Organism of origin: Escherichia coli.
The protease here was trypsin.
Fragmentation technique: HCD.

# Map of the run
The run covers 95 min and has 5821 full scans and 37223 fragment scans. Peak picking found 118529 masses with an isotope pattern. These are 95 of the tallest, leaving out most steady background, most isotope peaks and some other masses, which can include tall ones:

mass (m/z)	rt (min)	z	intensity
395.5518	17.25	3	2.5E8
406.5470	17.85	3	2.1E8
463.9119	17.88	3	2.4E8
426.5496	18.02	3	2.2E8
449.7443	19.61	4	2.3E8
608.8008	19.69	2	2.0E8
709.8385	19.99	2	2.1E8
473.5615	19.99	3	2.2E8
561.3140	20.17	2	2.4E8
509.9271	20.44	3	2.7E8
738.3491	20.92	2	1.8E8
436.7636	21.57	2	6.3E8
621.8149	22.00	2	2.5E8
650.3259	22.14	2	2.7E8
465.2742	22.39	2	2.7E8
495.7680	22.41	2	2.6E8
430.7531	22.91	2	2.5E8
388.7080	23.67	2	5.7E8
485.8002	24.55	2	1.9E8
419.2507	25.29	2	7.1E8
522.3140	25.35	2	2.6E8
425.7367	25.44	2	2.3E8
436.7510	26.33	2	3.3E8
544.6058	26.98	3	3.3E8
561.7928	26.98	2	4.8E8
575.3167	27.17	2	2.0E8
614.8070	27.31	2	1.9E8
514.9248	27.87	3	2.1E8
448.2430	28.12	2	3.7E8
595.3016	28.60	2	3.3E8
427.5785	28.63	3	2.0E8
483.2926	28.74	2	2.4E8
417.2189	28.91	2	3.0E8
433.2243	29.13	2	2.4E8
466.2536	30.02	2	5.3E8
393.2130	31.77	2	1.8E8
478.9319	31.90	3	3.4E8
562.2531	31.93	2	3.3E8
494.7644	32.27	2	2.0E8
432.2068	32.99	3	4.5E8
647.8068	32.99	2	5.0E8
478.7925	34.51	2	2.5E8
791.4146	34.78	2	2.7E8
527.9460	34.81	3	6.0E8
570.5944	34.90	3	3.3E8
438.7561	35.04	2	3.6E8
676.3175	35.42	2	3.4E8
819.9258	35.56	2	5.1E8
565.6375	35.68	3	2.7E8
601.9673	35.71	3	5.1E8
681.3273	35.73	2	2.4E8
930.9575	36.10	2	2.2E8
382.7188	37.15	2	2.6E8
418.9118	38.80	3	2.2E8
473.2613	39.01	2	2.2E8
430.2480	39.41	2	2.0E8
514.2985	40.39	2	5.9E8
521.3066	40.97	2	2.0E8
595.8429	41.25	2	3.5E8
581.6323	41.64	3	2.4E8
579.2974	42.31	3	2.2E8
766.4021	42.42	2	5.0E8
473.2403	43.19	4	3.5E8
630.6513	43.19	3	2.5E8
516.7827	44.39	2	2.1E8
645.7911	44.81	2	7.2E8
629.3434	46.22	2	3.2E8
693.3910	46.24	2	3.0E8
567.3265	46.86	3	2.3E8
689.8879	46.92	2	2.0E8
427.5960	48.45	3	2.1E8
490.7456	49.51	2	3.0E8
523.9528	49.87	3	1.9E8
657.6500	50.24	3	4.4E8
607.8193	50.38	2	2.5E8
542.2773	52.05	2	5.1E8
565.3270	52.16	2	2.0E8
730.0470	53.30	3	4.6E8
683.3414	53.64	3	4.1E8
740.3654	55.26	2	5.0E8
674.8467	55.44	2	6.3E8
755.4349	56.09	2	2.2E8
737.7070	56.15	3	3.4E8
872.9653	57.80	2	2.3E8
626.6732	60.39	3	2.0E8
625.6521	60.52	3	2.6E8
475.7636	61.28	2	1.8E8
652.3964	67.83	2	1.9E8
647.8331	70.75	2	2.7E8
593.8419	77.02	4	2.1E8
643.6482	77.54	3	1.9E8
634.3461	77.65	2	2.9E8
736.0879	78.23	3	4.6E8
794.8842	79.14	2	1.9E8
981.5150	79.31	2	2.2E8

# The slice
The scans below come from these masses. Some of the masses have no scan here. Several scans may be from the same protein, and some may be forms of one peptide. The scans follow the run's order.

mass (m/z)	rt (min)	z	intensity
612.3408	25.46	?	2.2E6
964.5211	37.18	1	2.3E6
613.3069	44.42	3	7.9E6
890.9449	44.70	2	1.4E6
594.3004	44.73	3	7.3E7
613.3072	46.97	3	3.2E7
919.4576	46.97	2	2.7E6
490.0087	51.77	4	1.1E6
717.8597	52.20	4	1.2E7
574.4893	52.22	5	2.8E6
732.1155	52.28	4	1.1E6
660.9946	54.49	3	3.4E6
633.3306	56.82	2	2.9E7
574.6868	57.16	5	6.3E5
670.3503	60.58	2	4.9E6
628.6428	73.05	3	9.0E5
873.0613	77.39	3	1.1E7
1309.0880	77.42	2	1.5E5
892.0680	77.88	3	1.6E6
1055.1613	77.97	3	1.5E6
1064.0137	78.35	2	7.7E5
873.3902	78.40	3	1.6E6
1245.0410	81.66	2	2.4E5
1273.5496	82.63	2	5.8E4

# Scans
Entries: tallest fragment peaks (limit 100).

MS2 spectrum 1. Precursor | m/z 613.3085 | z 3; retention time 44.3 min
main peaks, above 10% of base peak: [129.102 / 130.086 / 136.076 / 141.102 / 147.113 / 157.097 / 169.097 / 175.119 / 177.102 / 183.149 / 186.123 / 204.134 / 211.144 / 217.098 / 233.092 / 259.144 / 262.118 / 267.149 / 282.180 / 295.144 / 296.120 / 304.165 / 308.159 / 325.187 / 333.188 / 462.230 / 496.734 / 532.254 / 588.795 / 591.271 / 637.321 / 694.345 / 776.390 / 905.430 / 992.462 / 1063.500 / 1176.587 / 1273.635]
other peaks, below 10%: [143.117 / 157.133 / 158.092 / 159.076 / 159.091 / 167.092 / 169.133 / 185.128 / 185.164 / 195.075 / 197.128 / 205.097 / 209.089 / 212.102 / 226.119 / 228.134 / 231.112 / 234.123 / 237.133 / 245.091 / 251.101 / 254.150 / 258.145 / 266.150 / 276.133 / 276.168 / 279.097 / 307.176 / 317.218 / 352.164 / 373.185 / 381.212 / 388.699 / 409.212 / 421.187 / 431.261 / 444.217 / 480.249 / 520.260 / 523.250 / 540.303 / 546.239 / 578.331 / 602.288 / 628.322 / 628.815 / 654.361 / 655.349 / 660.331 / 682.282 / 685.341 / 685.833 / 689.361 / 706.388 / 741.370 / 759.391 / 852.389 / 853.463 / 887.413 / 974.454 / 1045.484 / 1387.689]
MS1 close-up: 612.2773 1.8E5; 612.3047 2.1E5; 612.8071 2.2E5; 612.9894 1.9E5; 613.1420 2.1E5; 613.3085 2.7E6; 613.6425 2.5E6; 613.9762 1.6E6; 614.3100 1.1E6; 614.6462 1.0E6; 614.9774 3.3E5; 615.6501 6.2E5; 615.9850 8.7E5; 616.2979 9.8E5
Call: VGFFNPIASEK(cam)EEGTR
Reliability: high, 90%
From: Small ribosomal subunit protein bS16 (rpsP, P0A7T5)
Matched peaks:
1063.50	y9
183.15	int. PI-28
637.32	y11^2+
992.46	y8
129.10	a2
1273.64	y11
532.25	y9^2+
262.12	int. FN
267.15	int. FF-28
776.39	y6
211.14	int. PI
333.19	y3
175.12	y1
591.27	y5
177.10	int. GF-28
462.23	y4
1176.59	y10
304.17	b3
496.73	y8^2+
905.43	y7
325.19	int. NPI
588.80	y10^2+
282.18	int. PIA
694.35	y12^2+
157.10	b2
295.14	int. FF
205.10	int. GF
352.16	int. GFF
212.10	int. NP
234.12	int. FN-28
185.13	int. IA
157.13	int. IA-28
388.70	y6^2+
628.82	y11-17^2+
685.83	y12-17^2+
523.25	y9-18^2+
887.41	y7-18
276.17	y2
159.08	int. AS
974.45	y8-18
444.22	y4-18
628.32	y11-18^2+
1387.69	y12
685.34	y12-18^2+
158.09	y1-17

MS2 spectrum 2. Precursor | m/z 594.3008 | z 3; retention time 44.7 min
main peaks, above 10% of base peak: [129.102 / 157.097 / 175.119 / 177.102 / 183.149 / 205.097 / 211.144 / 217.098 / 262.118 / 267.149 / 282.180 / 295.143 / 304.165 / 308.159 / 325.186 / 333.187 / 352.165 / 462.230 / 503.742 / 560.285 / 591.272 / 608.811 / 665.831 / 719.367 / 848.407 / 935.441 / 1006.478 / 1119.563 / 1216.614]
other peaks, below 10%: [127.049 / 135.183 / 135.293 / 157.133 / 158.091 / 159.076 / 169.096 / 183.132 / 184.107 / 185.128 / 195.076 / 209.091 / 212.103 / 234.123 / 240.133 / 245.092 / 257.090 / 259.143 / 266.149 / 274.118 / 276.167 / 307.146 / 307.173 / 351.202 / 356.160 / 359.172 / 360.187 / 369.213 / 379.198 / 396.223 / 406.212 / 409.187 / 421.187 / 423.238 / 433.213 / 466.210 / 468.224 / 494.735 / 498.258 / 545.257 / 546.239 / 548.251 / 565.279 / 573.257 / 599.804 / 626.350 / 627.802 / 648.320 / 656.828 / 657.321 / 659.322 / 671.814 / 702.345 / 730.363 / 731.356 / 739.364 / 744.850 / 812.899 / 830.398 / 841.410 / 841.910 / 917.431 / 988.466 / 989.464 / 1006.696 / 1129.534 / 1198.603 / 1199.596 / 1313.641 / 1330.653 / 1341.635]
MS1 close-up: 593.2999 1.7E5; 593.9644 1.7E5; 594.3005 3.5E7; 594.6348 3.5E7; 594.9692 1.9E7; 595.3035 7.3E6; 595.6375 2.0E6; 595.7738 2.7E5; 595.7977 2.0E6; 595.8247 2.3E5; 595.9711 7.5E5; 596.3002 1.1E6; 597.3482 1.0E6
Against scan 1, this peptide measures about 57.02 Da lighter. The peaks in common include that scan's b2, b3, y1, y2, y3, y4 and y5. Moved by the same mass, divided by the ion's charge: scan 1's y6 to 719.37, y6^2+ to 360.19, y7 to 848.41, y8 to 935.44, y8^2+ to 468.22.
Call: VGFFNPIASEKEEGTR
Reliability: very high, 99%
From: Small ribosomal subunit protein bS16 (rpsP, P0A7T5)
Matched peaks:
1006.48	y9
608.81	y11^2+
183.15	int. PI-28
1216.61	y11
935.44	y8
262.12	int. FN
267.15	int. FF-28
719.37	y6
211.14	int. PI
177.10	int. GF-28
333.19	y3
503.74	y9^2+
591.27	y5
462.23	y4
665.83	y12^2+
1119.56	y10
129.10	a2
157.10	b2
560.29	y10^2+
304.17	b3
848.41	y7
282.18	int. PIA
205.10	int. GF
295.14	int. FF
325.19	int. NPI
175.12	y1
352.17	int. GFF
1330.65	y12
739.36	y13^2+
259.14	y2-17
841.91	y15^2+ iso1
599.80	y11-18^2+
657.32	y12-17^2+
468.22	y8^2+
989.46	y9-18 iso1
234.12	int. FN-28
988.47	y9-18
494.74	y9-18^2+
212.10	int. NP
841.41	y15^2+
1199.60	y11-17
656.83	y12-18^2+
359.17	int. FNP
409.19	int. FFN
360.19	y6^2+
626.35	int. PIASEK
565.28	b5
396.22	int. NPIA
917.43	y8-18
1198.60	y11-18
184.11	int. NP-28
276.17	y2
548.25	b5-17
830.40	y7-18
498.26	int. PIASE
466.21	int. GFFN
744.85	b14-17^2+
812.90	y14^2+
702.35	y6-17
573.26	y5-18
1313.64	y12-17
159.08	int. AS
369.21	int. PIAS
157.13	int. IA-28
730.36	y13-18^2+
185.13	int. IA
158.09	y1-17

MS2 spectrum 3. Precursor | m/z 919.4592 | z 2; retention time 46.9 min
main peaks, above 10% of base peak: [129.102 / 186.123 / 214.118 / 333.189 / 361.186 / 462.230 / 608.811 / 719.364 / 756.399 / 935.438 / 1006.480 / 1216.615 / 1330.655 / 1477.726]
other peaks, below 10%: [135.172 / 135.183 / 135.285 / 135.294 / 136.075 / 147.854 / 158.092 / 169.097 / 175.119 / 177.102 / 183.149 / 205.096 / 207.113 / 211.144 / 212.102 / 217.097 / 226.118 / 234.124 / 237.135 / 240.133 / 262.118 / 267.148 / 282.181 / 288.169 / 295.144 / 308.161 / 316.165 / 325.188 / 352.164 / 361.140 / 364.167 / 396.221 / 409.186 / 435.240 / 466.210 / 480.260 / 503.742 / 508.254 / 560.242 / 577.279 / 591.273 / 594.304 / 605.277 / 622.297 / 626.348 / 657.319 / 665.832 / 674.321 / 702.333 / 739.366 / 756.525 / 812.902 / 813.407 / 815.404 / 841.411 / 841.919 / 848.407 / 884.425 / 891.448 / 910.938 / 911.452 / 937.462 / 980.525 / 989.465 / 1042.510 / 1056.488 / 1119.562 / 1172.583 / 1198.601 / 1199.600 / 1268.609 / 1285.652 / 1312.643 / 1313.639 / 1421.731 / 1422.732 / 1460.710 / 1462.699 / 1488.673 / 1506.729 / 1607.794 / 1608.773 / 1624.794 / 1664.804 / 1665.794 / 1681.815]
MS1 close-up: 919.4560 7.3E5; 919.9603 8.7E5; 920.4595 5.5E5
Same neutral mass as scan 1, at another charge, but 3 min later. A modification may sit on another residue here, which would move the fragments between the two sites. Shared peaks include that scan's y1, y3, y4 and y5.
Call: (cam)-VGFFNPIASEKEEGTR
Reliability: high, 90%
From: Small ribosomal subunit protein bS16 (rpsP, P0A7T5)
Matched peaks:
214.12	b2
1216.62	y11
129.10	a1
361.19	b3
1006.48	y9
1330.66	y12
333.19	y3
935.44	y8
1477.73	y13
608.81	y11^2+
186.12	a2
462.23	y4
622.30	b5
508.25	b4
183.15	int. PI-28
262.12	int. FN
175.12	y1
1313.64	y12-17
267.15	int. FF-28
480.26	a4
591.27	y5
1681.82	y15
848.41	y7
665.83	y12^2+
409.19	int. FFN
295.14	int. FF
739.37	y13^2+
211.14	int. PI
1624.79	y14
1198.60	y11-18
1460.71	y13-17
282.18	int. PIA
594.30	a5
352.16	int. GFF
325.19	int. NPI
177.10	int. GF-28
234.12	int. FN-28
466.21	int. GFFN
841.92	y15^2+ iso1
813.41	y14^2+ iso1
1312.64	y12-18
205.10	int. GF
503.74	y9^2+
626.35	int. PIASEK
605.28	b5-17
657.32	y12-17^2+
812.90	y14^2+
158.09	y1-17
910.94	precursor-17^2+
212.10	int. NP
815.40	b7-17
396.22	int. NPIA
841.41	y15^2+

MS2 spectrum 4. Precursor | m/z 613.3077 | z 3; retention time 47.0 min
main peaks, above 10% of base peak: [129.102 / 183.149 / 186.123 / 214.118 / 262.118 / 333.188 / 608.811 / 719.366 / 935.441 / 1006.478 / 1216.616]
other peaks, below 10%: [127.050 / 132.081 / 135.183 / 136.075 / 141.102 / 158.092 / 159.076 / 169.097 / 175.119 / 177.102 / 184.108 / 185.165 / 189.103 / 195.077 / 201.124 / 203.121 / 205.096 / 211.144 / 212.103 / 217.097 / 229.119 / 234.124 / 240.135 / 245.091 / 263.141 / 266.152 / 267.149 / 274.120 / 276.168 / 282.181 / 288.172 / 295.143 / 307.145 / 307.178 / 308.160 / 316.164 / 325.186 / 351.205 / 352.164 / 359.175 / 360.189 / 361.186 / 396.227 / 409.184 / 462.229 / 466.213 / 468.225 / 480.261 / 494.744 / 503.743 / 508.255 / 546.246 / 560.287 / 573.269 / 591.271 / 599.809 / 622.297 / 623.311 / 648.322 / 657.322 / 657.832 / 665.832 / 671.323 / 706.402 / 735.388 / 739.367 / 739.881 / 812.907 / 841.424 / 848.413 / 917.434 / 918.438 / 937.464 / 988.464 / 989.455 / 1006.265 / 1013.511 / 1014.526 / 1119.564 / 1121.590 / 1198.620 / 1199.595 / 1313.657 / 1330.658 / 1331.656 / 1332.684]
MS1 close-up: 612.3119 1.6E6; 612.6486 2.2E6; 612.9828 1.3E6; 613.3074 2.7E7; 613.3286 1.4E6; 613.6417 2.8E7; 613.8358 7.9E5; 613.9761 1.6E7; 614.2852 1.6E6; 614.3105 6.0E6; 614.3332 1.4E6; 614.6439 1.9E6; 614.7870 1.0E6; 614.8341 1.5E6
Same precursor as scan 1, but 3 min later. A modification may sit on another residue here, which would move the fragments between the two sites. The peaks in common include scan 1's y1, y2, y3, y4 and y5.
Call: (cam)-VGFFNPIASEKEEGTR
Reliability: moderate, 75%
From: Small ribosomal subunit protein bS16 (rpsP, P0A7T5), if the peptide is right
Matched peaks:
129.10	a1
1006.48	y9
214.12	b2
1216.62	y11
608.81	y11^2+
935.44	y8
183.15	int. PI-28
262.12	int. FN
333.19	y3
719.37	y6
186.12	a2
267.15	int. FF-28
503.74	y9^2+
462.23	y4
591.27	y5
211.14	int. PI
177.10	int. GF-28
361.19	b3
665.83	y12^2+
175.12	y1
848.41	y7
622.30	b5
282.18	int. PIA
325.19	int. NPI
205.10	int. GF
295.14	int. FF
352.16	int. GFF
316.16	y3-17
560.29	y10^2+
657.32	y12-17^2+
1331.66	y12 iso1
1330.66	y12
468.23	y8^2+
988.46	y9-18
739.37	y13^2+
989.46	y9-17
409.18	int. FFN
234.12	int. FN-28
599.81	y11-18^2+
1199.60	y11-17
508.26	b4
212.10	int. NP
918.44	y8-18 iso1
360.19	y6^2+
917.43	y8-18
184.11	int. NP-28
158.09	y1-17
276.17	y2
480.26	a4
159.08	int. AS
812.91	y14^2+

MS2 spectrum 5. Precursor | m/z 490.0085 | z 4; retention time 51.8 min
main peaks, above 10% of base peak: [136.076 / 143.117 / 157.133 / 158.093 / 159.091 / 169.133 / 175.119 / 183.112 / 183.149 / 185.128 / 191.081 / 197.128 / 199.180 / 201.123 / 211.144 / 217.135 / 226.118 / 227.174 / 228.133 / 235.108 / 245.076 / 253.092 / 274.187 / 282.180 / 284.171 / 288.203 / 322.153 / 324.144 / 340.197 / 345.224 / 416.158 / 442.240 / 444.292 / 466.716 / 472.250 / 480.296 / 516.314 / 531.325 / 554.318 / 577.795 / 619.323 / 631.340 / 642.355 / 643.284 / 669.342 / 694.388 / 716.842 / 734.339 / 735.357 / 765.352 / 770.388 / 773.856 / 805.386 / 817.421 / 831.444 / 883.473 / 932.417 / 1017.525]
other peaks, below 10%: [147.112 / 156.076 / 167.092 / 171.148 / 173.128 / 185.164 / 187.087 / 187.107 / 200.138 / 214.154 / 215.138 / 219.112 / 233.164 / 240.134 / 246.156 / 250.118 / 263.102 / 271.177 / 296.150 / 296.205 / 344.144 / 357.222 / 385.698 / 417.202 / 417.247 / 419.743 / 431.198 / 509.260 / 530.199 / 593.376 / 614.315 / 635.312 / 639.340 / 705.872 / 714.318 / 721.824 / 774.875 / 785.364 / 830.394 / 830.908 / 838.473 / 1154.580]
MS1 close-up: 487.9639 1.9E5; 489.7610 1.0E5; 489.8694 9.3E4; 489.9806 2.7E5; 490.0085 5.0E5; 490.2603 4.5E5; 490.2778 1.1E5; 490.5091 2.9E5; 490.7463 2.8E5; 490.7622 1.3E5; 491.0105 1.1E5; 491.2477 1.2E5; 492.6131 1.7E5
Call: ILALNYDHWHYSVVAR
Reliability: very high, 99%
From: Nucleoside-specific channel-forming protein Tsx (tsx, P0A928)
Matched peaks:
136.08	Y immonium
831.44	y7
175.12	y1
199.18	a2
694.39	y6
531.33	y5
159.09	W immonium
1017.53	y8
773.86	y12^2+
158.09	y1-17
227.17	b2
577.80	y9^2+
716.84	y11^2+
416.16	int. YDH
444.29	y4
345.22	y3
765.35	y12-17^2+
1154.58	y9
635.31	y10^2+
246.16	y2
509.26	y8^2+
830.39	y13^2+
530.20	int. NYDH

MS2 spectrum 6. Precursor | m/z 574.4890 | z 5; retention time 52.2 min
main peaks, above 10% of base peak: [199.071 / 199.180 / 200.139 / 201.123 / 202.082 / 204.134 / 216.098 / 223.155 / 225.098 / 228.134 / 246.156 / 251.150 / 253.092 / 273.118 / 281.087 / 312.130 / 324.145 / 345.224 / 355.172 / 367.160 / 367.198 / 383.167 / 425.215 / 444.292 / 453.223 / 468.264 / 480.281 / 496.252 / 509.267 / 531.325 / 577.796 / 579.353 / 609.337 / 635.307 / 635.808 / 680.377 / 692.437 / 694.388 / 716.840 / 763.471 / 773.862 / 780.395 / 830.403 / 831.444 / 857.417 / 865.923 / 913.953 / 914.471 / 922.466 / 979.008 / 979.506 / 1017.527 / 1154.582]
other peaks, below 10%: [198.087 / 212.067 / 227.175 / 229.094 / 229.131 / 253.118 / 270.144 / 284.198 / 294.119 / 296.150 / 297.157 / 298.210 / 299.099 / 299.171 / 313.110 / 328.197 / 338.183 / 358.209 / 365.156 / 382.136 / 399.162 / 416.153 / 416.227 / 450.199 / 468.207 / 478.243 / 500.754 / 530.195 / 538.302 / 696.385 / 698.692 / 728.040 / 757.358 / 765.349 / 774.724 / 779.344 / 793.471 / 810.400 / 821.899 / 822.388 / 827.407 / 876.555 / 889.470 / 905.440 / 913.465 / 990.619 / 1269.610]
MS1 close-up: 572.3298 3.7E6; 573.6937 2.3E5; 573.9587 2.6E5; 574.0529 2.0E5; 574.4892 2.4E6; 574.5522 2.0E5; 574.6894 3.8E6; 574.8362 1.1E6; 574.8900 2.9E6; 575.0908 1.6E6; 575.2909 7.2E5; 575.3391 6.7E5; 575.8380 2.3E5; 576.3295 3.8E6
Compared with scan 5, the neutral mass is about 911.40 Da heavier. The peaks in common include that scan's y8, y8^2+, y9, y9^2+, y10^2+, y11^2+, y12^2+ and y13^2+.
Call: TNNSIASSHILALNYDHWHYSVVAR
Reliability: very high, 99%
From: Nucleoside-specific channel-forming protein Tsx (tsx, P0A928)
Matched peaks:
831.44	y7
531.33	y5
694.39	y6
922.47	y15^2+
216.10	b2
1017.53	y8
865.92	y14^2+
577.80	y9^2+
773.86	y12^2+
383.17	int. ASSH
345.22	y3
444.29	y4
312.13	b3-18
979.51	y16^2+ iso1
830.40	y13^2+
780.40	y20^3+
225.10	int. SH
324.15	int. HW
716.84	y11^2+
979.01	y16^2+
200.14	int. LN-28
199.07	b2-17
1154.58	y9
199.18	int. IL-28
635.81	y10^2+ iso1
246.16	y2
635.31	y10^2+
223.16	int. HI-28
253.09	int. DH
202.08	int. NS
201.12	int. SI
251.15	int. HI
425.22	int. SSHI
228.13	int. LN
913.95	y15-17^2+
857.42	y14-17^2+
509.27	y8^2+
1269.61	y10
296.15	int. HW-28
198.09	b2-18
765.35	y12-17^2+
913.47	y15-18^2+
698.69	y17^3+
227.18	int. IL
338.18	int. SHI
416.23	y7^2+
416.15	int. YDH
229.09	int. NN
299.17	int. ALN
500.75	y8-17^2+
298.21	int. ILA
821.90	y13-17^2+
313.11	b3-17
229.13	y2-17
328.20	y3-17
399.16	b4-18
530.20	int. NYDH

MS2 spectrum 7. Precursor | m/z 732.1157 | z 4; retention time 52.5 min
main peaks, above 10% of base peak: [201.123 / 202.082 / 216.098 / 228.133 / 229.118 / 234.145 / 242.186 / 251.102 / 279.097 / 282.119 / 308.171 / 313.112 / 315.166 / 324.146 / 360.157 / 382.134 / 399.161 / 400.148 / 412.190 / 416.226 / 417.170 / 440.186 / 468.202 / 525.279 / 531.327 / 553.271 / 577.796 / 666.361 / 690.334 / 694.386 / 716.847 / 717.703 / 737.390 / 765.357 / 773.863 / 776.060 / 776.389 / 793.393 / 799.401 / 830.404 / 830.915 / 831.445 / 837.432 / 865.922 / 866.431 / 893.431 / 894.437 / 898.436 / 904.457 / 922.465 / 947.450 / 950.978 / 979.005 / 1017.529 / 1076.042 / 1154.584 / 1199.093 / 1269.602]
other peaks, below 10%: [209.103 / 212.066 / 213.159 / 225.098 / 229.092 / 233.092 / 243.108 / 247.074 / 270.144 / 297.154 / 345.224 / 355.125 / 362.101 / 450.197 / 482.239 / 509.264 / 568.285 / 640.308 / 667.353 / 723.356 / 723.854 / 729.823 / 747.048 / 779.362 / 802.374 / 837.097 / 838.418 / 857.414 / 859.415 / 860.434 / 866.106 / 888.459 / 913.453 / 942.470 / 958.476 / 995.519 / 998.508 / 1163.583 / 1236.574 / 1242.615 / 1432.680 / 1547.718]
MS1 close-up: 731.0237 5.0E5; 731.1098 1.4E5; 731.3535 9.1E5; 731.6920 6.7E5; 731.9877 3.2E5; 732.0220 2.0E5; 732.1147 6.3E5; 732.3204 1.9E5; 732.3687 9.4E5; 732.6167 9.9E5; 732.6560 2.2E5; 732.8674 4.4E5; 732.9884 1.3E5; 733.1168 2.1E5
Relative to scan 6, the neutral mass is about 57.03 Da heavier. The peaks in common include that scan's y9^2+, y10, y11^2+, y12^2+, y13^2+, y14^2+, y15^2+ and y16^2+. Moved by the same mass, divided by the ion's charge: scan 6's y17^3+ to 717.70, y20^3+ to 799.40.
Call: TNNSIASSH(cam)ILALNYDHWHYSVVAR
Reliability: high, 85%
From: Nucleoside-specific channel-forming protein Tsx (tsx, P0A928)
Matched peaks:
831.45	y7
694.39	y6
216.10	b2
1017.53	y8
866.43	y14^2+ iso1
799.40	y20^3+
922.47	y15^2+
531.33	y5
577.80	y9^2+
440.19	int. ASSH(cam)
1154.58	y9
201.12	int. SI
865.92	y14^2+
979.01	y16^2+
279.10	int. YD
324.15	int. HW
228.13	int. LN
202.08	int. NS
399.16	b4-18
773.86	y12^2+
315.17	int. NSI
313.11	b3-17
282.12	int. SH(cam)
417.17	b4
717.70	y17^3+
830.40	y13^2+
765.36	y12-17^2+
308.17	int. H(cam)I
251.10	int. YS
1269.60	y10
716.85	y11^2+
1076.04	y17^2+
400.15	b4-17
416.23	y7^2+
913.45	y15-18^2+
229.09	int. NN
233.09	int. YS-18
1432.68	y11
509.26	y8^2+
837.10	y21^3+
866.11	y22^3+
345.22	y3
297.15	int. NSI-18
857.41	y14-17^2+

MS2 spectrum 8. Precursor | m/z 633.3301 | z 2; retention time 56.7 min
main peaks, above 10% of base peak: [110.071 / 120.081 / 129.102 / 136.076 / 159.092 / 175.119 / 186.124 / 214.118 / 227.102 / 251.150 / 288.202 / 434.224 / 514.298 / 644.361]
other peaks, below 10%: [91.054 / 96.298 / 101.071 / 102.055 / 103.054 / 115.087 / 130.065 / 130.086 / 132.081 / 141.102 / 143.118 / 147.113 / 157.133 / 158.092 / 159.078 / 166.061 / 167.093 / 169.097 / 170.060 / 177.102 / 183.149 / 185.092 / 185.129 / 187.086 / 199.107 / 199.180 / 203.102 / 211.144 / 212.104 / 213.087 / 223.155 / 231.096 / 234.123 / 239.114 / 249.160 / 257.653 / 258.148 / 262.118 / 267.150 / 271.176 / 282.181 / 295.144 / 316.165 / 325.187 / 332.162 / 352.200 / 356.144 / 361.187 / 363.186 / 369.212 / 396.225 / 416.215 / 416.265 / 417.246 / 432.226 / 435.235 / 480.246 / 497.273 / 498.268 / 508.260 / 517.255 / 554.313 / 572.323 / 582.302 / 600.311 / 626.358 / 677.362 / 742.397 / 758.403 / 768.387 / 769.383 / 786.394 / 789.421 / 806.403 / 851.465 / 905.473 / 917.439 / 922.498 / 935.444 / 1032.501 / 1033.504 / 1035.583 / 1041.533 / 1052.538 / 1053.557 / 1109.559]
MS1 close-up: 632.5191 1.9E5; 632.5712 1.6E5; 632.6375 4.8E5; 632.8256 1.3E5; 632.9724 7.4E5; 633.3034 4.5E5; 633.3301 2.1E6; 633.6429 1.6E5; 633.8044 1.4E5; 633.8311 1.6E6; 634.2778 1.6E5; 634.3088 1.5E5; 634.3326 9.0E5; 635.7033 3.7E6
Compared with scan 3, the neutral mass is about 572.26 Da lighter. Recurring here: that scan's b2 and b3. Shifted by that mass: scan 3's y8 to 363.19 (y3 here), y9 to 434.22 (y4 here), y11 to 644.36 (y6 here), y12 to 758.40 (y7 here), y13 to 905.47 (y8 here).
Call: (cam)-VGFFNPIASEK
Reliability: high, 90%
From: Small ribosomal subunit protein bS16 (rpsP, P0A7T5)
Matched peaks:
129.10	a1
120.08	F immonium
214.12	b2
644.36	y6
434.22	y4
186.12	a2
758.40	y7
363.19	y3
183.15	int. PI-28
147.11	y1
1109.56	y10
262.12	int. FN
361.19	b3
905.47	y8
282.18	int. PIA
102.06	E immonium
211.14	int. PI
130.09	y1-17
1052.54	y9
267.15	int. FF-28
234.12	int. FN-28
258.15	y2-18
369.21	int. PIAS
325.19	int. NPI
416.22	y4-18
295.14	int. FF
157.13	int. IA-28
396.23	int. NPIA
185.13	int. IA
159.08	int. AS
212.10	int. NP

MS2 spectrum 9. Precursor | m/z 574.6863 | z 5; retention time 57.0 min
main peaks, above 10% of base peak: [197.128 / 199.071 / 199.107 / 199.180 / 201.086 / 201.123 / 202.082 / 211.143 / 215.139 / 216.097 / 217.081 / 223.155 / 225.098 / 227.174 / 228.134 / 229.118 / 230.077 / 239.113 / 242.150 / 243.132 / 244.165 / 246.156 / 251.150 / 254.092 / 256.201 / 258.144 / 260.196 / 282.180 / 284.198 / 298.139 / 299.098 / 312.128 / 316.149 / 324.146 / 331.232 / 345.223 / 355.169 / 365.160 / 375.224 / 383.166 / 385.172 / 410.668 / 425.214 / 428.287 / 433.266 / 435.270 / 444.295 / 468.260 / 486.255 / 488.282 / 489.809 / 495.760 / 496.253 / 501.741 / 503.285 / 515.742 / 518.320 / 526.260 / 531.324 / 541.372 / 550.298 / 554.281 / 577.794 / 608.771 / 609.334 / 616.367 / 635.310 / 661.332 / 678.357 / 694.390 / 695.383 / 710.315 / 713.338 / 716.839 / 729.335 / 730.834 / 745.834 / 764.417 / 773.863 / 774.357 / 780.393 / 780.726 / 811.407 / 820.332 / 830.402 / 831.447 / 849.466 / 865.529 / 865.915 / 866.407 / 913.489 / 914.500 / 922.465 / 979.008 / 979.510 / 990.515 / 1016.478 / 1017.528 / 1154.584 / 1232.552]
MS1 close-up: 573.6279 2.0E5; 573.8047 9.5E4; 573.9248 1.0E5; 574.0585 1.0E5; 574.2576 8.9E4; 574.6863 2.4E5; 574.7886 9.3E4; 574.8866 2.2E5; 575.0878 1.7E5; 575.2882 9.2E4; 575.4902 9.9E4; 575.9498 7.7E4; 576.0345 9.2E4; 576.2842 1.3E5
Compared with scan 6, the neutral mass is about 0.99 Da heavier. Recurring here: that scan's y10^2+, y11^2+, y12^2+, y13^2+, y14^2+, y15^2+, y16^2+ and y20^3+.
Call: TNN(deam)SIASSHILALNYDHWHYSVVAR
Reliability: low, 55%
Lower-ranked matches: TN(deam)NSIASSHILALNYDHWHYSVVAR, very low, 30%
From: Nucleoside-specific channel-forming protein Tsx (tsx, P0A928)
Matched peaks for the first candidate:
831.45	y7
531.32	y5
694.39	y6
922.47	y15^2+
1017.53	y8
345.22	y3
383.17	int. ASSH
298.14	int. N(deam)SI-18
773.86	y12^2+
865.92	y14^2+
780.73	y20^3+ iso1
435.27	int. HILA
830.40	y13^2+
979.51	y16^2+ iso1
199.07	b2-17
444.30	y4
635.31	y10^2+
577.79	y9^2+
716.84	y11^2+
780.39	y20^3+
979.01	y16^2+
216.10	b2
425.21	int. SSHI
246.16	y2
1154.58	y9
312.13	int. SSH
316.15	int. N(deam)SI

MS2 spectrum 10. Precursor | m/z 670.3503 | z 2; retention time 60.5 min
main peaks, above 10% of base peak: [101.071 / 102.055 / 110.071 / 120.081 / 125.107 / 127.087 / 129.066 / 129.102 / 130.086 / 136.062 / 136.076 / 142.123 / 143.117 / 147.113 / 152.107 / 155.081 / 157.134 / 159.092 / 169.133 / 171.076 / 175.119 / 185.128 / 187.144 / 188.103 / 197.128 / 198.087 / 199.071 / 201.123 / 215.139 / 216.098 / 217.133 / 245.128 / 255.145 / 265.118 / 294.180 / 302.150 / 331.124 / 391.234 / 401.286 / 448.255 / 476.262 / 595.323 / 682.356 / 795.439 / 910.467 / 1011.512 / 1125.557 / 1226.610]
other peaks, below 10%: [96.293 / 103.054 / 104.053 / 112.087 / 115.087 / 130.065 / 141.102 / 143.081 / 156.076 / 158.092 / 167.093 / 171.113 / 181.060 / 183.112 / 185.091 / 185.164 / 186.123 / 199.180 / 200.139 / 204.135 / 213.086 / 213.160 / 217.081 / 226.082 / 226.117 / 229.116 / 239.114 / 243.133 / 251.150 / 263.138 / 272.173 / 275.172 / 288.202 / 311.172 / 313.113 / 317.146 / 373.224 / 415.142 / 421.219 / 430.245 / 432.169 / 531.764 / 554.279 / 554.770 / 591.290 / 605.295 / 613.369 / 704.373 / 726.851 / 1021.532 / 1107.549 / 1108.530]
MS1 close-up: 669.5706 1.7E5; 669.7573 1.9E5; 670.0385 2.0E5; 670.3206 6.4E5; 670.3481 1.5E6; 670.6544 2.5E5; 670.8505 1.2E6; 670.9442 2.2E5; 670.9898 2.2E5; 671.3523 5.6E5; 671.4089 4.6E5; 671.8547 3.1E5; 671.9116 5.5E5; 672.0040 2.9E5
Call: LTNTDLSFGPFK
Reliability: very high, 99%
From: Nucleoside-specific channel-forming protein Tsx (tsx, P0A928)
Matched peaks:
448.26	y4
120.08	F immonium
187.14	a2
682.36	y6
129.10	y1-18
391.23	y3
215.14	b2
595.32	y5
216.10	int. TN
147.11	y1
795.44	y7
197.13	b2-18
910.47	y8
130.09	y1-17
1011.51	y9
1125.56	y10
155.08	int. GP
217.13	int. PF-28
245.13	int. PF
199.07	int. TD-18
198.09	int. TN-18
188.10	int. TN-28
294.18	y2
201.12	int. LS
127.09	int. GP-28
302.15	int. FGP
1226.61	y11
331.12	int. NTD
217.08	int. TD
432.17	int. TNTD
311.17	b3-18
1108.53	y10-17
373.22	y3-18
313.11	int. NTD-18
554.28	y10-18^2+
430.25	y4-18
183.11	int. LS-18
1107.55	y10-18
554.77	y10-17^2+
229.12	int. DL
317.15	int. TNT
605.30	y11-17^2+

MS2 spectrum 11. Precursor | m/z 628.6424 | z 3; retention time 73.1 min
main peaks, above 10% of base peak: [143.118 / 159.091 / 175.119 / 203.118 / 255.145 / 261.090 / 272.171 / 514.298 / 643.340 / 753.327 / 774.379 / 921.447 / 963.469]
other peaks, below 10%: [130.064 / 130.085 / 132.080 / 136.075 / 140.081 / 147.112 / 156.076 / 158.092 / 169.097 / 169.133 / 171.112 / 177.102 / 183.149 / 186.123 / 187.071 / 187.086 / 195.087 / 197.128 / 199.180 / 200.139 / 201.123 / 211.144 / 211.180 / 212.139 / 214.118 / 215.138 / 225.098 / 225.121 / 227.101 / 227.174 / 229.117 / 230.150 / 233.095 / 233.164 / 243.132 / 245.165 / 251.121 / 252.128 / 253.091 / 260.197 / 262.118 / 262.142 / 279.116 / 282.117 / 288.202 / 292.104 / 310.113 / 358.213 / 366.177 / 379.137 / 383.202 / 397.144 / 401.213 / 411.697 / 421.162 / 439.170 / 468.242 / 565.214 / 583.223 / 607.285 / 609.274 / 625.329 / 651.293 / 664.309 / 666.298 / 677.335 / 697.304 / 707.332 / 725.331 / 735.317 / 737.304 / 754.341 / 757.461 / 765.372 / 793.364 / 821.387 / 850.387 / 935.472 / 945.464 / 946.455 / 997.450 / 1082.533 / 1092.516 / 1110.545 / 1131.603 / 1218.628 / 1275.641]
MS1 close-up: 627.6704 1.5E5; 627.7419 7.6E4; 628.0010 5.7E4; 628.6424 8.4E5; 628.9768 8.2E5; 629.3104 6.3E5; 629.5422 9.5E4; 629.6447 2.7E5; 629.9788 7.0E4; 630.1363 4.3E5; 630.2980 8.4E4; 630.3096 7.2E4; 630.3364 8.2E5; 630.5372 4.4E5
Call: GIWN(deam)HGSPLFMEIEPR
Reliability: high, 95%
From: Nucleoside-specific channel-forming protein Tsx (tsx, P0A928)
Matched peaks:
272.17	y2
643.34	y5
514.30	y4
774.38	y6
143.12	a2
255.15	y2-17
175.12	y1
159.09	W immonium
921.45	y7
963.47	b9
261.09	int. ME
753.33	b7
401.21	y3
251.12	int. FM-28
158.09	y1-17
625.33	y5-18
183.15	int. PL-28
1131.60	y9
609.27	b5
233.10	int. ME-28
397.14	int. N(deam)HGS
1110.55	b10
439.17	int. WN(deam)H
735.32	b7-18
215.14	int. EI-28
171.11	b2
279.12	int. FM
225.10	int. N(deam)H-28
1275.64	y11
211.14	int. PL
945.46	b9-18
935.47	a9
850.39	b8
383.20	y3-18
253.09	int. N(deam)H
725.33	a7
310.11	int. N(deam)HG
946.46	b9-17
243.13	int. EI
1092.52	b10-18
282.12	int. HGS
358.21	int. PLF
225.12	int. EI-18
666.30	b6
195.09	int. HG
227.10	int. EP
1082.53	a10
1218.63	y10

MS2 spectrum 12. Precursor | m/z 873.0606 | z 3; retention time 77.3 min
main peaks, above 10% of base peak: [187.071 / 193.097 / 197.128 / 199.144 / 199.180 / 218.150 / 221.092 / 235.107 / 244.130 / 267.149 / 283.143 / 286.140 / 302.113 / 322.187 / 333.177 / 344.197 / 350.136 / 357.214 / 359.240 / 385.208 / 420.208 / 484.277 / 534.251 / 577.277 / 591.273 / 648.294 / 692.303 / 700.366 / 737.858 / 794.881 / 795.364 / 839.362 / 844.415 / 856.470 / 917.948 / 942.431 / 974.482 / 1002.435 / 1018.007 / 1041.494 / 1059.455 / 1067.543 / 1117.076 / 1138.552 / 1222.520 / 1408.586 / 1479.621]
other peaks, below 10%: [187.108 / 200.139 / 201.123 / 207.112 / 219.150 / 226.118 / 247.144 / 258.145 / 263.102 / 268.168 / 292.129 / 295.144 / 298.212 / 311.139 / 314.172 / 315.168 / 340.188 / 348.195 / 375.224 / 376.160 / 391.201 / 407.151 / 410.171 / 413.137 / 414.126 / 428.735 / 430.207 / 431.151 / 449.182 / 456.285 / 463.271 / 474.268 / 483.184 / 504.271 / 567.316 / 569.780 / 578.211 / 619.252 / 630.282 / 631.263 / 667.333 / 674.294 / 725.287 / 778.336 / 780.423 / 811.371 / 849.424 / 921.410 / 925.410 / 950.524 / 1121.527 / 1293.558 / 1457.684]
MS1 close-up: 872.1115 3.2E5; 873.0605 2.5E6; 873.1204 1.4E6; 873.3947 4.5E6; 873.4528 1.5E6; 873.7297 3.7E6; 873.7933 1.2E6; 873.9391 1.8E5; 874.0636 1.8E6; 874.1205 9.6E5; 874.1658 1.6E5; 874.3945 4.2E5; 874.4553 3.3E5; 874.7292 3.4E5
Call: KDWFDFYGYADAPVFFGGNSDAK
Reliability: very high, 99%
From: Nucleoside-specific channel-forming protein Tsx (tsx, P0A928)
Matched peaks:
648.29	y7
795.36	y8
942.43	y9
1138.55	y11
197.13	int. PV
1059.46	b8
218.15	y2
591.27	y6
193.10	int. YG-28
344.20	int. PVF
1041.49	y10
692.30	b5
221.09	int. YG
420.21	y4
1002.44	b7
267.15	int. FF-28
187.07	int. AD
1222.52	b9
244.13	b2
235.11	int. YA
350.14	int. YAD
534.25	y5
577.28	b4
333.18	y3
1479.62	b12
283.14	int. FY-28
302.11	int. DW
1408.59	b11
569.78	y11^2+
219.15	int. VF-28
430.21	b3
449.18	int. DWF
292.13	int. GYA
263.10	int. FD
631.26	y7-17
201.12	y2-17
674.29	b5-18
247.14	int. VF
778.34	y8-17
630.28	y7-18
410.17	int. FDF
268.17	int. APV
226.12	b2-18
925.41	y9-17
376.16	int. FGGN
311.14	int. FY
295.14	int. FF
207.11	int. YA-28
200.14	y2-18
1121.53	y11-17
483.18	int. DFYG
315.17	y3-18
1293.56	b10

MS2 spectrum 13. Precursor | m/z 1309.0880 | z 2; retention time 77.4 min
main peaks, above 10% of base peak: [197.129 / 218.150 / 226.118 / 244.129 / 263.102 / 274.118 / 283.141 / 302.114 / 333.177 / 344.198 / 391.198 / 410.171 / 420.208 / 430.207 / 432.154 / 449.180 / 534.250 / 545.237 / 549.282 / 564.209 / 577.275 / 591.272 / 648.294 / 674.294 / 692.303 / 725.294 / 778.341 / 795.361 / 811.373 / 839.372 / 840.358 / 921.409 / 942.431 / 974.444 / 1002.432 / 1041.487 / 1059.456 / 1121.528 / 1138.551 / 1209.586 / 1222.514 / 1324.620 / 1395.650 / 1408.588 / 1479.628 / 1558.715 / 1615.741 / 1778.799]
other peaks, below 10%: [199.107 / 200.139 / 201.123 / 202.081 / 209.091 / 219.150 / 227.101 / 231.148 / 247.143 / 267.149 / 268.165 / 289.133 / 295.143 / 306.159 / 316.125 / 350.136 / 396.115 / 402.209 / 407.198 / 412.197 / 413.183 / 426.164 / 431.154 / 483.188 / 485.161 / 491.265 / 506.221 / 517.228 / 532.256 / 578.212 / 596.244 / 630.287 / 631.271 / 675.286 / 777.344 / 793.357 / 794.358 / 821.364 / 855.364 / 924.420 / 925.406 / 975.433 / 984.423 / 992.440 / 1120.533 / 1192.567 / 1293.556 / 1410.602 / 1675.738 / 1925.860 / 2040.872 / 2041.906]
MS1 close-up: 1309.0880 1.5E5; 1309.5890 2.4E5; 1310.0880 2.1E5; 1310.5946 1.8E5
The same neutral mass as scan 12, in a different charge state and at about the same time. Shared peaks include that scan's y3, y4, y5, y6, y7, y8, y9 and y11.
Call: KDWFDFYGYADAPVFFGGNSDAK
Reliability: very high, 99%
From: Nucleoside-specific channel-forming protein Tsx (tsx, P0A928)
Matched peaks:
648.29	y7
1138.55	y11
795.36	y8
942.43	y9
1209.59	y12
218.15	y2
692.30	b5
244.13	b2
1615.74	y16
591.27	y6
302.11	int. DW
449.18	int. DWF
1395.65	y14
577.28	b4
226.12	b2-18
430.21	b3
1324.62	y13
420.21	y4
839.37	b6
197.13	int. PV
1002.43	b7
274.12	int. DW-28
344.20	int. PVF
1408.59	b11
534.25	y5
674.29	b5-18
1558.72	y15
333.18	y3
974.44	a7
1778.80	y17
1222.51	b9
1479.63	b12
1121.53	y11-17
778.34	y8-17
564.21	int. DWFD
549.28	a4
410.17	int. FDF
811.37	a6
263.10	int. FD
1059.46	b8
1293.56	b10
412.20	b3-18
821.36	b6-18
630.29	y7-18
1192.57	y12-17
631.27	y7-17
413.18	b3-17
1925.86	y18
925.41	y9-17
402.21	a3
295.14	int. FF
984.42	b7-18
316.13	int. GGNS
924.42	y9-18
219.15	int. VF-28
201.12	y2-17
1675.74	b14
483.19	int. DFYG
247.14	int. VF
517.23	y5-17
200.14	y2-18
267.15	int. FF-28
202.08	int. NS
491.27	int. PVFF
350.14	int. YAD
777.34	y8-18
227.10	b2-17
426.16	int. DFY
1120.53	y11-18
268.17	int. APV

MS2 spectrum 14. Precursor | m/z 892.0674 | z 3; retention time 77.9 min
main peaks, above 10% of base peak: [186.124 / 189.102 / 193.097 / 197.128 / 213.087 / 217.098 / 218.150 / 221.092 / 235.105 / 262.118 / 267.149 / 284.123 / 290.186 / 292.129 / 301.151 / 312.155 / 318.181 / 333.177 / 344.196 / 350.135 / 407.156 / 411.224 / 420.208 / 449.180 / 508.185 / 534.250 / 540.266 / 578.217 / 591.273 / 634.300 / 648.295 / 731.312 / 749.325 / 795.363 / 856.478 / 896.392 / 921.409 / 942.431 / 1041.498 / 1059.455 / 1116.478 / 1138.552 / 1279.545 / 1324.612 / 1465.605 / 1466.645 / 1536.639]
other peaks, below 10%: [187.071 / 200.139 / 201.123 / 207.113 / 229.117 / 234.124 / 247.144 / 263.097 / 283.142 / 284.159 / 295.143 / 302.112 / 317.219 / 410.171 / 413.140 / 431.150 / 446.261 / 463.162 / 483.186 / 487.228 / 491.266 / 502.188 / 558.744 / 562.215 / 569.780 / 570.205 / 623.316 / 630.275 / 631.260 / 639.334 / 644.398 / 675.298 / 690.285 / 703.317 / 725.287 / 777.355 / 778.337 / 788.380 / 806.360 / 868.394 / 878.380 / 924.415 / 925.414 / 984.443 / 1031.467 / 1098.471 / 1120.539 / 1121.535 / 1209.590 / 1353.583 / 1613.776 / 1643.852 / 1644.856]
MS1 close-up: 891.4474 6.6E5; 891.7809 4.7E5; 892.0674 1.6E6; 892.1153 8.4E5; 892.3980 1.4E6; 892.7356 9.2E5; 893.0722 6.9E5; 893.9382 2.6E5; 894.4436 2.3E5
Compared with scan 13, the neutral mass is about 57.02 Da heavier. The peaks in common include scan 13's y5, y6, y7, y8, y9, y11, y12 and y13. Moved by the same mass: that scan's b2 to 301.15, b3 to 487.23, b4 to 634.30, b5 to 749.33, b6 to 896.39.
Call: (cam)-KDWFDFYGYADAPVFFGGNSDAK
Reliability: high, 85%
From: Nucleoside-specific channel-forming protein Tsx (tsx, P0A928)
Matched peaks:
648.30	y7
942.43	y9
1138.55	y11
795.36	y8
1116.48	b8
197.13	int. PV
262.12	int. FGG
218.15	y2
896.39	b6
193.10	int. YG-28
591.27	y6
1041.50	y10
344.20	int. PVF
749.33	b5
221.09	int. YG
301.15	b2
1059.46	b7
350.14	int. YAD
420.21	y4
407.16	int. GYAD
267.15	int. FF-28
1279.55	b9
534.25	y5
1465.61	b11
235.11	int. YA
1324.61	y13
186.12	b1
284.12	b2-17
634.30	b4
731.31	b5-18
449.18	int. DWF
292.13	int. GYA
1536.64	b12
333.18	y3
569.78	y11^2+
1209.59	y12
283.14	b2-18
1098.47	b8-18
778.34	y8-17
487.23	b3
207.11	int. YA-28
201.12	y2-17
1121.54	y11-17
302.11	int. DW
200.14	y2-18
187.07	int. AD
483.19	int. DFYG
410.17	int. FDF
558.74	b8^2+
878.38	b6-18
295.14	int. FF
1120.54	y11-18
924.42	y9-18
868.39	a6
777.36	y8-18
491.27	int. PVFF
1031.47	a7
247.14	int. VF

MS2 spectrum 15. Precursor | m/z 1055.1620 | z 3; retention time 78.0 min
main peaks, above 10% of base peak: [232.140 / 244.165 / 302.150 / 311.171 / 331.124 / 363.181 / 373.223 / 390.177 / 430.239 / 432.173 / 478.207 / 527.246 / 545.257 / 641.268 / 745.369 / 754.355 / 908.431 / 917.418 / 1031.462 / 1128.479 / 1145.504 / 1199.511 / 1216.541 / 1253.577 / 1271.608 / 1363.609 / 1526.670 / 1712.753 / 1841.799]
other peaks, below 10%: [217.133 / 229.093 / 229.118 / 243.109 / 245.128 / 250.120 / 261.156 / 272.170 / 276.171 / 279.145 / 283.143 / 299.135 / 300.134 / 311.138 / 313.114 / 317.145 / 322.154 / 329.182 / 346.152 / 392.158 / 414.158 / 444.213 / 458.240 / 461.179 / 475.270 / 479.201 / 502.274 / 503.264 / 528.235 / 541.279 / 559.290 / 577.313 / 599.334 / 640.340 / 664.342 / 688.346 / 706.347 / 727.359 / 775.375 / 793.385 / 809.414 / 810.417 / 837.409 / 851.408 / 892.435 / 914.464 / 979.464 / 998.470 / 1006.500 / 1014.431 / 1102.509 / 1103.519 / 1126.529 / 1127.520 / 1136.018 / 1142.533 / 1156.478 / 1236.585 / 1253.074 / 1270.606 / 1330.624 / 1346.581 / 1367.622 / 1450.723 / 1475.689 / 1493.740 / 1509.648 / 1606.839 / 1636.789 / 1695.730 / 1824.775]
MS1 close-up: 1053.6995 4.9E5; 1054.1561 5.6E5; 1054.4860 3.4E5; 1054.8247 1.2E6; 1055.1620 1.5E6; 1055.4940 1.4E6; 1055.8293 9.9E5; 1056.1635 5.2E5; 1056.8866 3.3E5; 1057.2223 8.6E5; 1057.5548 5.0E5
Call: LTNTDLSFGPFKEWYFANNYIYDMGR picked at isotope +1
Reliability: very high, 99%
From: Nucleoside-specific channel-forming protein Tsx (tsx, P0A928)
Matched peaks:
363.18	y3
641.27	y5
1216.54	y10
754.36	y6
1363.61	y11
1145.50	y9
917.42	y7
1526.67	y12
1031.46	y8
478.21	y4
1712.75	y13
1841.80	y14
545.26	b5
232.14	y2
373.22	int. PFK
331.12	int. NTD
432.17	int. TNTD
302.15	int. FGP
527.25	b5-18
1128.48	y9-17
1199.51	y10-17
1253.58	y20^2+ iso1
745.37	b7
311.17	b3-18
688.35	int. PFKEW
217.13	int. PF-28
1346.58	y11-17
851.41	int. PFKEWY
283.14	int. YF-28
245.13	int. PF
1450.72	b13
892.44	b8
461.18	y4-17
346.15	y3-17
1509.65	y12-17
727.36	b7-18
299.14	int. TNT-18
392.16	int. NNY
313.11	int. NTD-18
229.09	int. NN
1014.43	y8-17
1253.07	y20^2+
317.15	int. TNT
329.18	b3
1824.78	y14-17
276.17	int. FK
528.24	b5-17
229.12	int. DL
1136.02	y18^2+
1695.73	y13-17
311.14	int. YF
1636.79	b14

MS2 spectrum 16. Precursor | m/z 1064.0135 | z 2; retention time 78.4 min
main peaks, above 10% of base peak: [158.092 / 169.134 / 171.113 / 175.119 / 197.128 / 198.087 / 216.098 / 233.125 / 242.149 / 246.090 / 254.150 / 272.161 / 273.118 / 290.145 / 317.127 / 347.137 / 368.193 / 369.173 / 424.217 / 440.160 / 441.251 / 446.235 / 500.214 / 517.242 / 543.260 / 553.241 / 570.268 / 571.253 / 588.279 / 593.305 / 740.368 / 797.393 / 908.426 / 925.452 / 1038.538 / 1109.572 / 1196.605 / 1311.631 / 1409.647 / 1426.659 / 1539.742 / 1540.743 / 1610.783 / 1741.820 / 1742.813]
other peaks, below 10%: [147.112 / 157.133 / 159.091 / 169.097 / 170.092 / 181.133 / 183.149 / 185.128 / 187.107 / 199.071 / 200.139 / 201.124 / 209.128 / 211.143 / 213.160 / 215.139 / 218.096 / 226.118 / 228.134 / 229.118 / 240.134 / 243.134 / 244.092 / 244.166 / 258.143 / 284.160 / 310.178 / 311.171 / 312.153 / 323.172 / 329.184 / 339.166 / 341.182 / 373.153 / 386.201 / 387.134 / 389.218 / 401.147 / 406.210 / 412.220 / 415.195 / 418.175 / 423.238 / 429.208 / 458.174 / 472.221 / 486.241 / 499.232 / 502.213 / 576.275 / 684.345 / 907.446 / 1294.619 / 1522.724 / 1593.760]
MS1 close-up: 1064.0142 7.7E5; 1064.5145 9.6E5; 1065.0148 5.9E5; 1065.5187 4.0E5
Call: GLTNMALDDSALQGFFGVDR
Reliability: very high, 99%
From: Outer membrane protein assembly factor BamD (bamD, P0AC04)
Matched peaks:
175.12	y1
1426.66	y13
797.39	y7
1540.74	y14 iso1
1539.74	y14
1196.61	y11
1610.78	y15
1311.63	y12
446.24	y4
216.10	int. TN
593.31	y5
1038.54	y9
925.45	y8
1109.57	y10
254.15	b3-18
246.09	int. NM
290.15	y2
171.11	b2
908.43	y8-17
347.14	int. TNM
571.25	b6-17
317.13	int. NMA
1742.81	y16 iso1
272.16	b3
740.37	y6
368.19	b4-18
197.13	int. LT-18
517.24	b5
588.28	b6
273.12	y2-17
369.17	b4-17
198.09	int. TN-18
500.21	b5-17
158.09	y1-17
570.27	b6-18
1741.82	y16
242.15	int. LQ
215.14	int. LT
386.20	b4
684.35	b7-17
218.10	int. NM-28
201.12	int. LD-28
185.13	int. AL
244.17	a3
418.18	int. TNMA
1522.72	y14-17
499.23	b5-18
389.22	y3
429.21	y4-17
1593.76	y15-17
311.17	int. LTN-18
329.18	int. LTN
576.28	y5-17
907.45	y8-18
229.12	int. LD
157.13	int. AL-28

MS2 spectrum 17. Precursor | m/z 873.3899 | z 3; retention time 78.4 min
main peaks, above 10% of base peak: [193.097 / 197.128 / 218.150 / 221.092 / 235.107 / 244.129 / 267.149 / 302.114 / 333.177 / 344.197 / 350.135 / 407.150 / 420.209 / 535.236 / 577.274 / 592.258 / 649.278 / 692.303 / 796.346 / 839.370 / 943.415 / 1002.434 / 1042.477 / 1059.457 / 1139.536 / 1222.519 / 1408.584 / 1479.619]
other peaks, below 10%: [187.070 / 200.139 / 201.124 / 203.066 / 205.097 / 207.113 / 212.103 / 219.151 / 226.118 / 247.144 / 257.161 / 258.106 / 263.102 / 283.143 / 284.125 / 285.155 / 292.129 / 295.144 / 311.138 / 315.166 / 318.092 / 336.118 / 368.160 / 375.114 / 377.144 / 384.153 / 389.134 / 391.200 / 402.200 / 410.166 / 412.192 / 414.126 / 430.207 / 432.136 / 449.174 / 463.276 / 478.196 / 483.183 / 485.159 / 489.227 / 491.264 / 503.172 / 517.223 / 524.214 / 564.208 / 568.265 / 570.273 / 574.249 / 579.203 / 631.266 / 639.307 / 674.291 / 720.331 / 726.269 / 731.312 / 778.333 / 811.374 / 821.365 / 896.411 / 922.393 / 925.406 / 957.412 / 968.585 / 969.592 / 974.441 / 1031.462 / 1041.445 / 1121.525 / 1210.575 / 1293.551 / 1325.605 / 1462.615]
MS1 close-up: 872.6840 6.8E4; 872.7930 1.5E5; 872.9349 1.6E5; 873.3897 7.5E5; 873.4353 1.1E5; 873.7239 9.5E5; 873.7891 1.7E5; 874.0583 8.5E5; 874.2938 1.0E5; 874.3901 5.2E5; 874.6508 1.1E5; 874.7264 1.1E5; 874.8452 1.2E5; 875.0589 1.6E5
Against scan 13, this peptide measures about 0.99 Da heavier. Shared peaks include scan 13's b8, b9, b10, b11, b12, y2, y3 and y4. Shifted by that mass: scan 13's y5 to 535.24, y6 to 592.26, y7 to 649.28, y8 to 796.35, y9 to 943.42.
Call: KDWFDFYGYADAPVFFGGN(deam)SDAK
Reliability: very high, 99%
From: Nucleoside-specific channel-forming protein Tsx (tsx, P0A928)
Matched peaks:
649.28	y7
943.42	y9
420.21	y4
796.35	y8
197.13	int. PV
1139.54	y11
218.15	y2
1059.46	b8
535.24	y5
592.26	y6
344.20	int. PVF
193.10	int. YG-28
839.37	b6
692.30	b5
267.15	int. FF-28
1042.48	y10
1002.43	b7
221.09	int. YG
1479.62	b12
333.18	y3
1222.52	b9
1408.58	b11
235.11	int. YA
350.14	int. YAD
577.27	b4
302.11	int. DW
244.13	b2
292.13	int. GYA
430.21	b3
283.14	int. FY-28
631.27	y7-18
263.10	int. FD
187.07	int. AD
219.15	int. VF-28
200.14	y2-18
295.14	int. FF
570.27	y11^2+
1293.55	b10
226.12	b2-18
1041.45	b8-18
207.11	int. YA-28
925.41	y9-18
674.29	b5-18
517.22	y5-18
311.14	int. FY
318.09	int. N(deam)SD
402.20	y4-18
1210.58	y12
375.11	int. GN(deam)SD
1121.53	y11-18
778.33	y8-18
483.18	int. DFYG
284.13	int. DAP
315.17	y3-18
1325.61	y13
821.37	b6-18
491.26	int. PVFF
564.21	int. DWFD
201.12	y2-17
811.37	a6
574.25	y6-18
974.44	a7
368.16	int. FYG
384.15	int. YGY
1031.46	a8
377.14	int. FGGN(deam)
247.14	int. VF
205.10	int. FG
203.07	int. N(deam)S
258.11	int. ADA
731.31	b12-18^2+

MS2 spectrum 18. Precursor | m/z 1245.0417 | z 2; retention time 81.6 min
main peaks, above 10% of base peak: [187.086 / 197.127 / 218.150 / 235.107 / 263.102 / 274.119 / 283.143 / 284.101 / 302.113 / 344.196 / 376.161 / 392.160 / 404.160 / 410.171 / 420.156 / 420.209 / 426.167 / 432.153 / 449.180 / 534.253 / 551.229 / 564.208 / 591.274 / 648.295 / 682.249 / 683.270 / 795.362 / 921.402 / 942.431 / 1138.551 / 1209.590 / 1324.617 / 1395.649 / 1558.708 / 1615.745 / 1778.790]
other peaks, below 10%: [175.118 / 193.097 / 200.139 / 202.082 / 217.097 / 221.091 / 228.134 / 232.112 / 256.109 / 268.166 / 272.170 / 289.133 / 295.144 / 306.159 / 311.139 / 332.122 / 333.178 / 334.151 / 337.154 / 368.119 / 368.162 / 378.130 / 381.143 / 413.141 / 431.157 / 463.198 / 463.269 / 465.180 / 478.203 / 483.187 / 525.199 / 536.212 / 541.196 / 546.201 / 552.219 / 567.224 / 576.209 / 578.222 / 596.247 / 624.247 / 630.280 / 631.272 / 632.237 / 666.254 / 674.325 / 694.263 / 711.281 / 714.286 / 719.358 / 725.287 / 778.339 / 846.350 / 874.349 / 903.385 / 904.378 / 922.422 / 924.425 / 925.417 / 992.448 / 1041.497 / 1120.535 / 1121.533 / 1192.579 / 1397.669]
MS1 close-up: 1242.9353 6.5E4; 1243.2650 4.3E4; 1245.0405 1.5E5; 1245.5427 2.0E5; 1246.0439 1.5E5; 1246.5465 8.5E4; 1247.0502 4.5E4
Compared with scan 12, this peptide measures about 128.09 Da lighter. The peaks in common include that scan's y4, y5, y6, y7, y8, y9, y10 and y11. Shifted by that mass: that scan's b3 to 302.11 (b2 here), b4 to 449.18 (b3 here), b5 to 564.21 (b4 here), b7 to 874.35 (b6 here).
Call: DWFDFYGYADAPVFFGGNSDAK
Reliability: very high, 99%
From: Nucleoside-specific channel-forming protein Tsx (tsx, P0A928)
Matched peaks:
302.11	b2
1138.55	y11
648.30	y7
274.12	a2
795.36	y8
942.43	y9
1209.59	y12
564.21	b4
1395.65	y14
263.10	int. FD
1615.75	y16
1324.62	y13
218.15	y2
449.18	b3
284.10	b2-18
591.27	y6
410.17	int. FDF
344.20	int. PVF
420.21	y4
235.11	int. YA
1778.79	y17
1558.71	y15
283.14	int. FY-28
376.16	int. FGGN
197.13	int. PV
426.17	int. DFY
534.25	y5
711.28	b5
333.18	y3
925.42	y9-17
1121.53	y11-17
221.09	int. YG
631.27	y7-17
1120.54	y11-18
1041.50	y10
483.19	int. DFYG
546.20	b4-18
311.14	int. FY
630.28	y7-18
536.21	a4
924.43	y9-18
368.16	int. FYG
193.10	int. YG-28
202.08	int. NS
295.14	int. FF
778.34	y8-17
200.14	y2-18
268.17	int. APV
596.25	int. WFDF
1192.58	y12-17
874.35	b6
846.35	a6

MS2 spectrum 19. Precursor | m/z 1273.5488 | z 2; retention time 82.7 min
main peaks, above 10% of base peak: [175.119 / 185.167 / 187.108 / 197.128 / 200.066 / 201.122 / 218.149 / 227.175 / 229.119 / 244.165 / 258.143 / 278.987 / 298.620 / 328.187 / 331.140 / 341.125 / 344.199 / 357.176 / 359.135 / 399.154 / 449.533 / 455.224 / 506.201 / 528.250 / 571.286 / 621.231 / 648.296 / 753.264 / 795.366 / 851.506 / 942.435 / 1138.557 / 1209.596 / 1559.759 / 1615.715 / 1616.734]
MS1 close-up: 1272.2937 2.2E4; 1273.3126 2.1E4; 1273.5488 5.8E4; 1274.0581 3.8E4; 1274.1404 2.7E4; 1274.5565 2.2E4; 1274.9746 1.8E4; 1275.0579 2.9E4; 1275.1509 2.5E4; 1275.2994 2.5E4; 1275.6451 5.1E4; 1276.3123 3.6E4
Call: (cam)-DWFDFYGYADAPVFFGGNSDAK
Reliability: very low, 35%
From: Nucleoside-specific channel-forming protein Tsx (tsx, P0A928), if the peptide is right
Matched peaks:
331.14	a2
359.14	b2
1138.56	y11
621.23	b4
648.30	y7
795.37	y8
942.44	y9
197.13	int. PV
1209.60	y12
201.12	y2-17
341.13	b2-18
218.15	y2
506.20	b3
344.20	int. PVF

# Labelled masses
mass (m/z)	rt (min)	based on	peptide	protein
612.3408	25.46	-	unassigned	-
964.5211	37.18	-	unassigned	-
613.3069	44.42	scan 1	VGFFNPIASEK(cam)EEGTR	rpsP
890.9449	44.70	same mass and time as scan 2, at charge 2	VGFFNPIASEKEEGTR	rpsP
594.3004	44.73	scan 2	VGFFNPIASEKEEGTR	rpsP
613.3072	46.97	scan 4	(cam)-VGFFNPIASEKEEGTR (uncertain)	rpsP, if the peptide is right
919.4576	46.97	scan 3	(cam)-VGFFNPIASEKEEGTR	rpsP
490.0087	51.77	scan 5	ILALNYDHWHYSVVAR	tsx
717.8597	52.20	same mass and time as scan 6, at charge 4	TNNSIASSHILALNYDHWHYSVVAR	tsx
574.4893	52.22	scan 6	TNNSIASSHILALNYDHWHYSVVAR	tsx
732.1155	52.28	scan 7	TNNSIASSH(cam)ILALNYDHWHYSVVAR	tsx
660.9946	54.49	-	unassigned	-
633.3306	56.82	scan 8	(cam)-VGFFNPIASEK	rpsP
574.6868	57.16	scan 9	TNN(deam)SIASSHILALNYDHWHYSVVAR (site uncertain)	tsx
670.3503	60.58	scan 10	LTNTDLSFGPFK	tsx
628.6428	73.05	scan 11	GIWN(deam)HGSPLFMEIEPR	tsx
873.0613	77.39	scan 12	KDWFDFYGYADAPVFFGGNSDAK	tsx
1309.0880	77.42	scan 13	KDWFDFYGYADAPVFFGGNSDAK	tsx
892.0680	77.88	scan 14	(cam)-KDWFDFYGYADAPVFFGGNSDAK	tsx
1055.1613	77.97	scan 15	LTNTDLSFGPFKEWYFANNYIYDMGR picked at isotope +1	tsx
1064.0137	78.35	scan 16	GLTNMALDDSALQGFFGVDR	bamD
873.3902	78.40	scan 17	KDWFDFYGYADAPVFFGGN(deam)SDAK	tsx
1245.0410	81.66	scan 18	DWFDFYGYADAPVFFGGNSDAK	tsx
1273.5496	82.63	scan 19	(cam)-DWFDFYGYADAPVFFGGNSDAK (only a guess)	tsx, if the peptide is right

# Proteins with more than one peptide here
- Scans 1, 2, 3 and 8: 2 peptides of Small ribosomal subunit protein bS16 (rpsP, P0A7T5). These scans cover residues 36-51 of its 82 residues. Scan 4 may belong here too.
- Scans 5, 6, 7, 9, 10, 11, 12, 13, 14, 15, 17 and 18: 7 peptides of Nucleoside-specific channel-forming protein Tsx (tsx, P0A928). These scans cover residues 67-105, 111-136 and 232-256 of its 294 residues. Scan 19 may belong here too.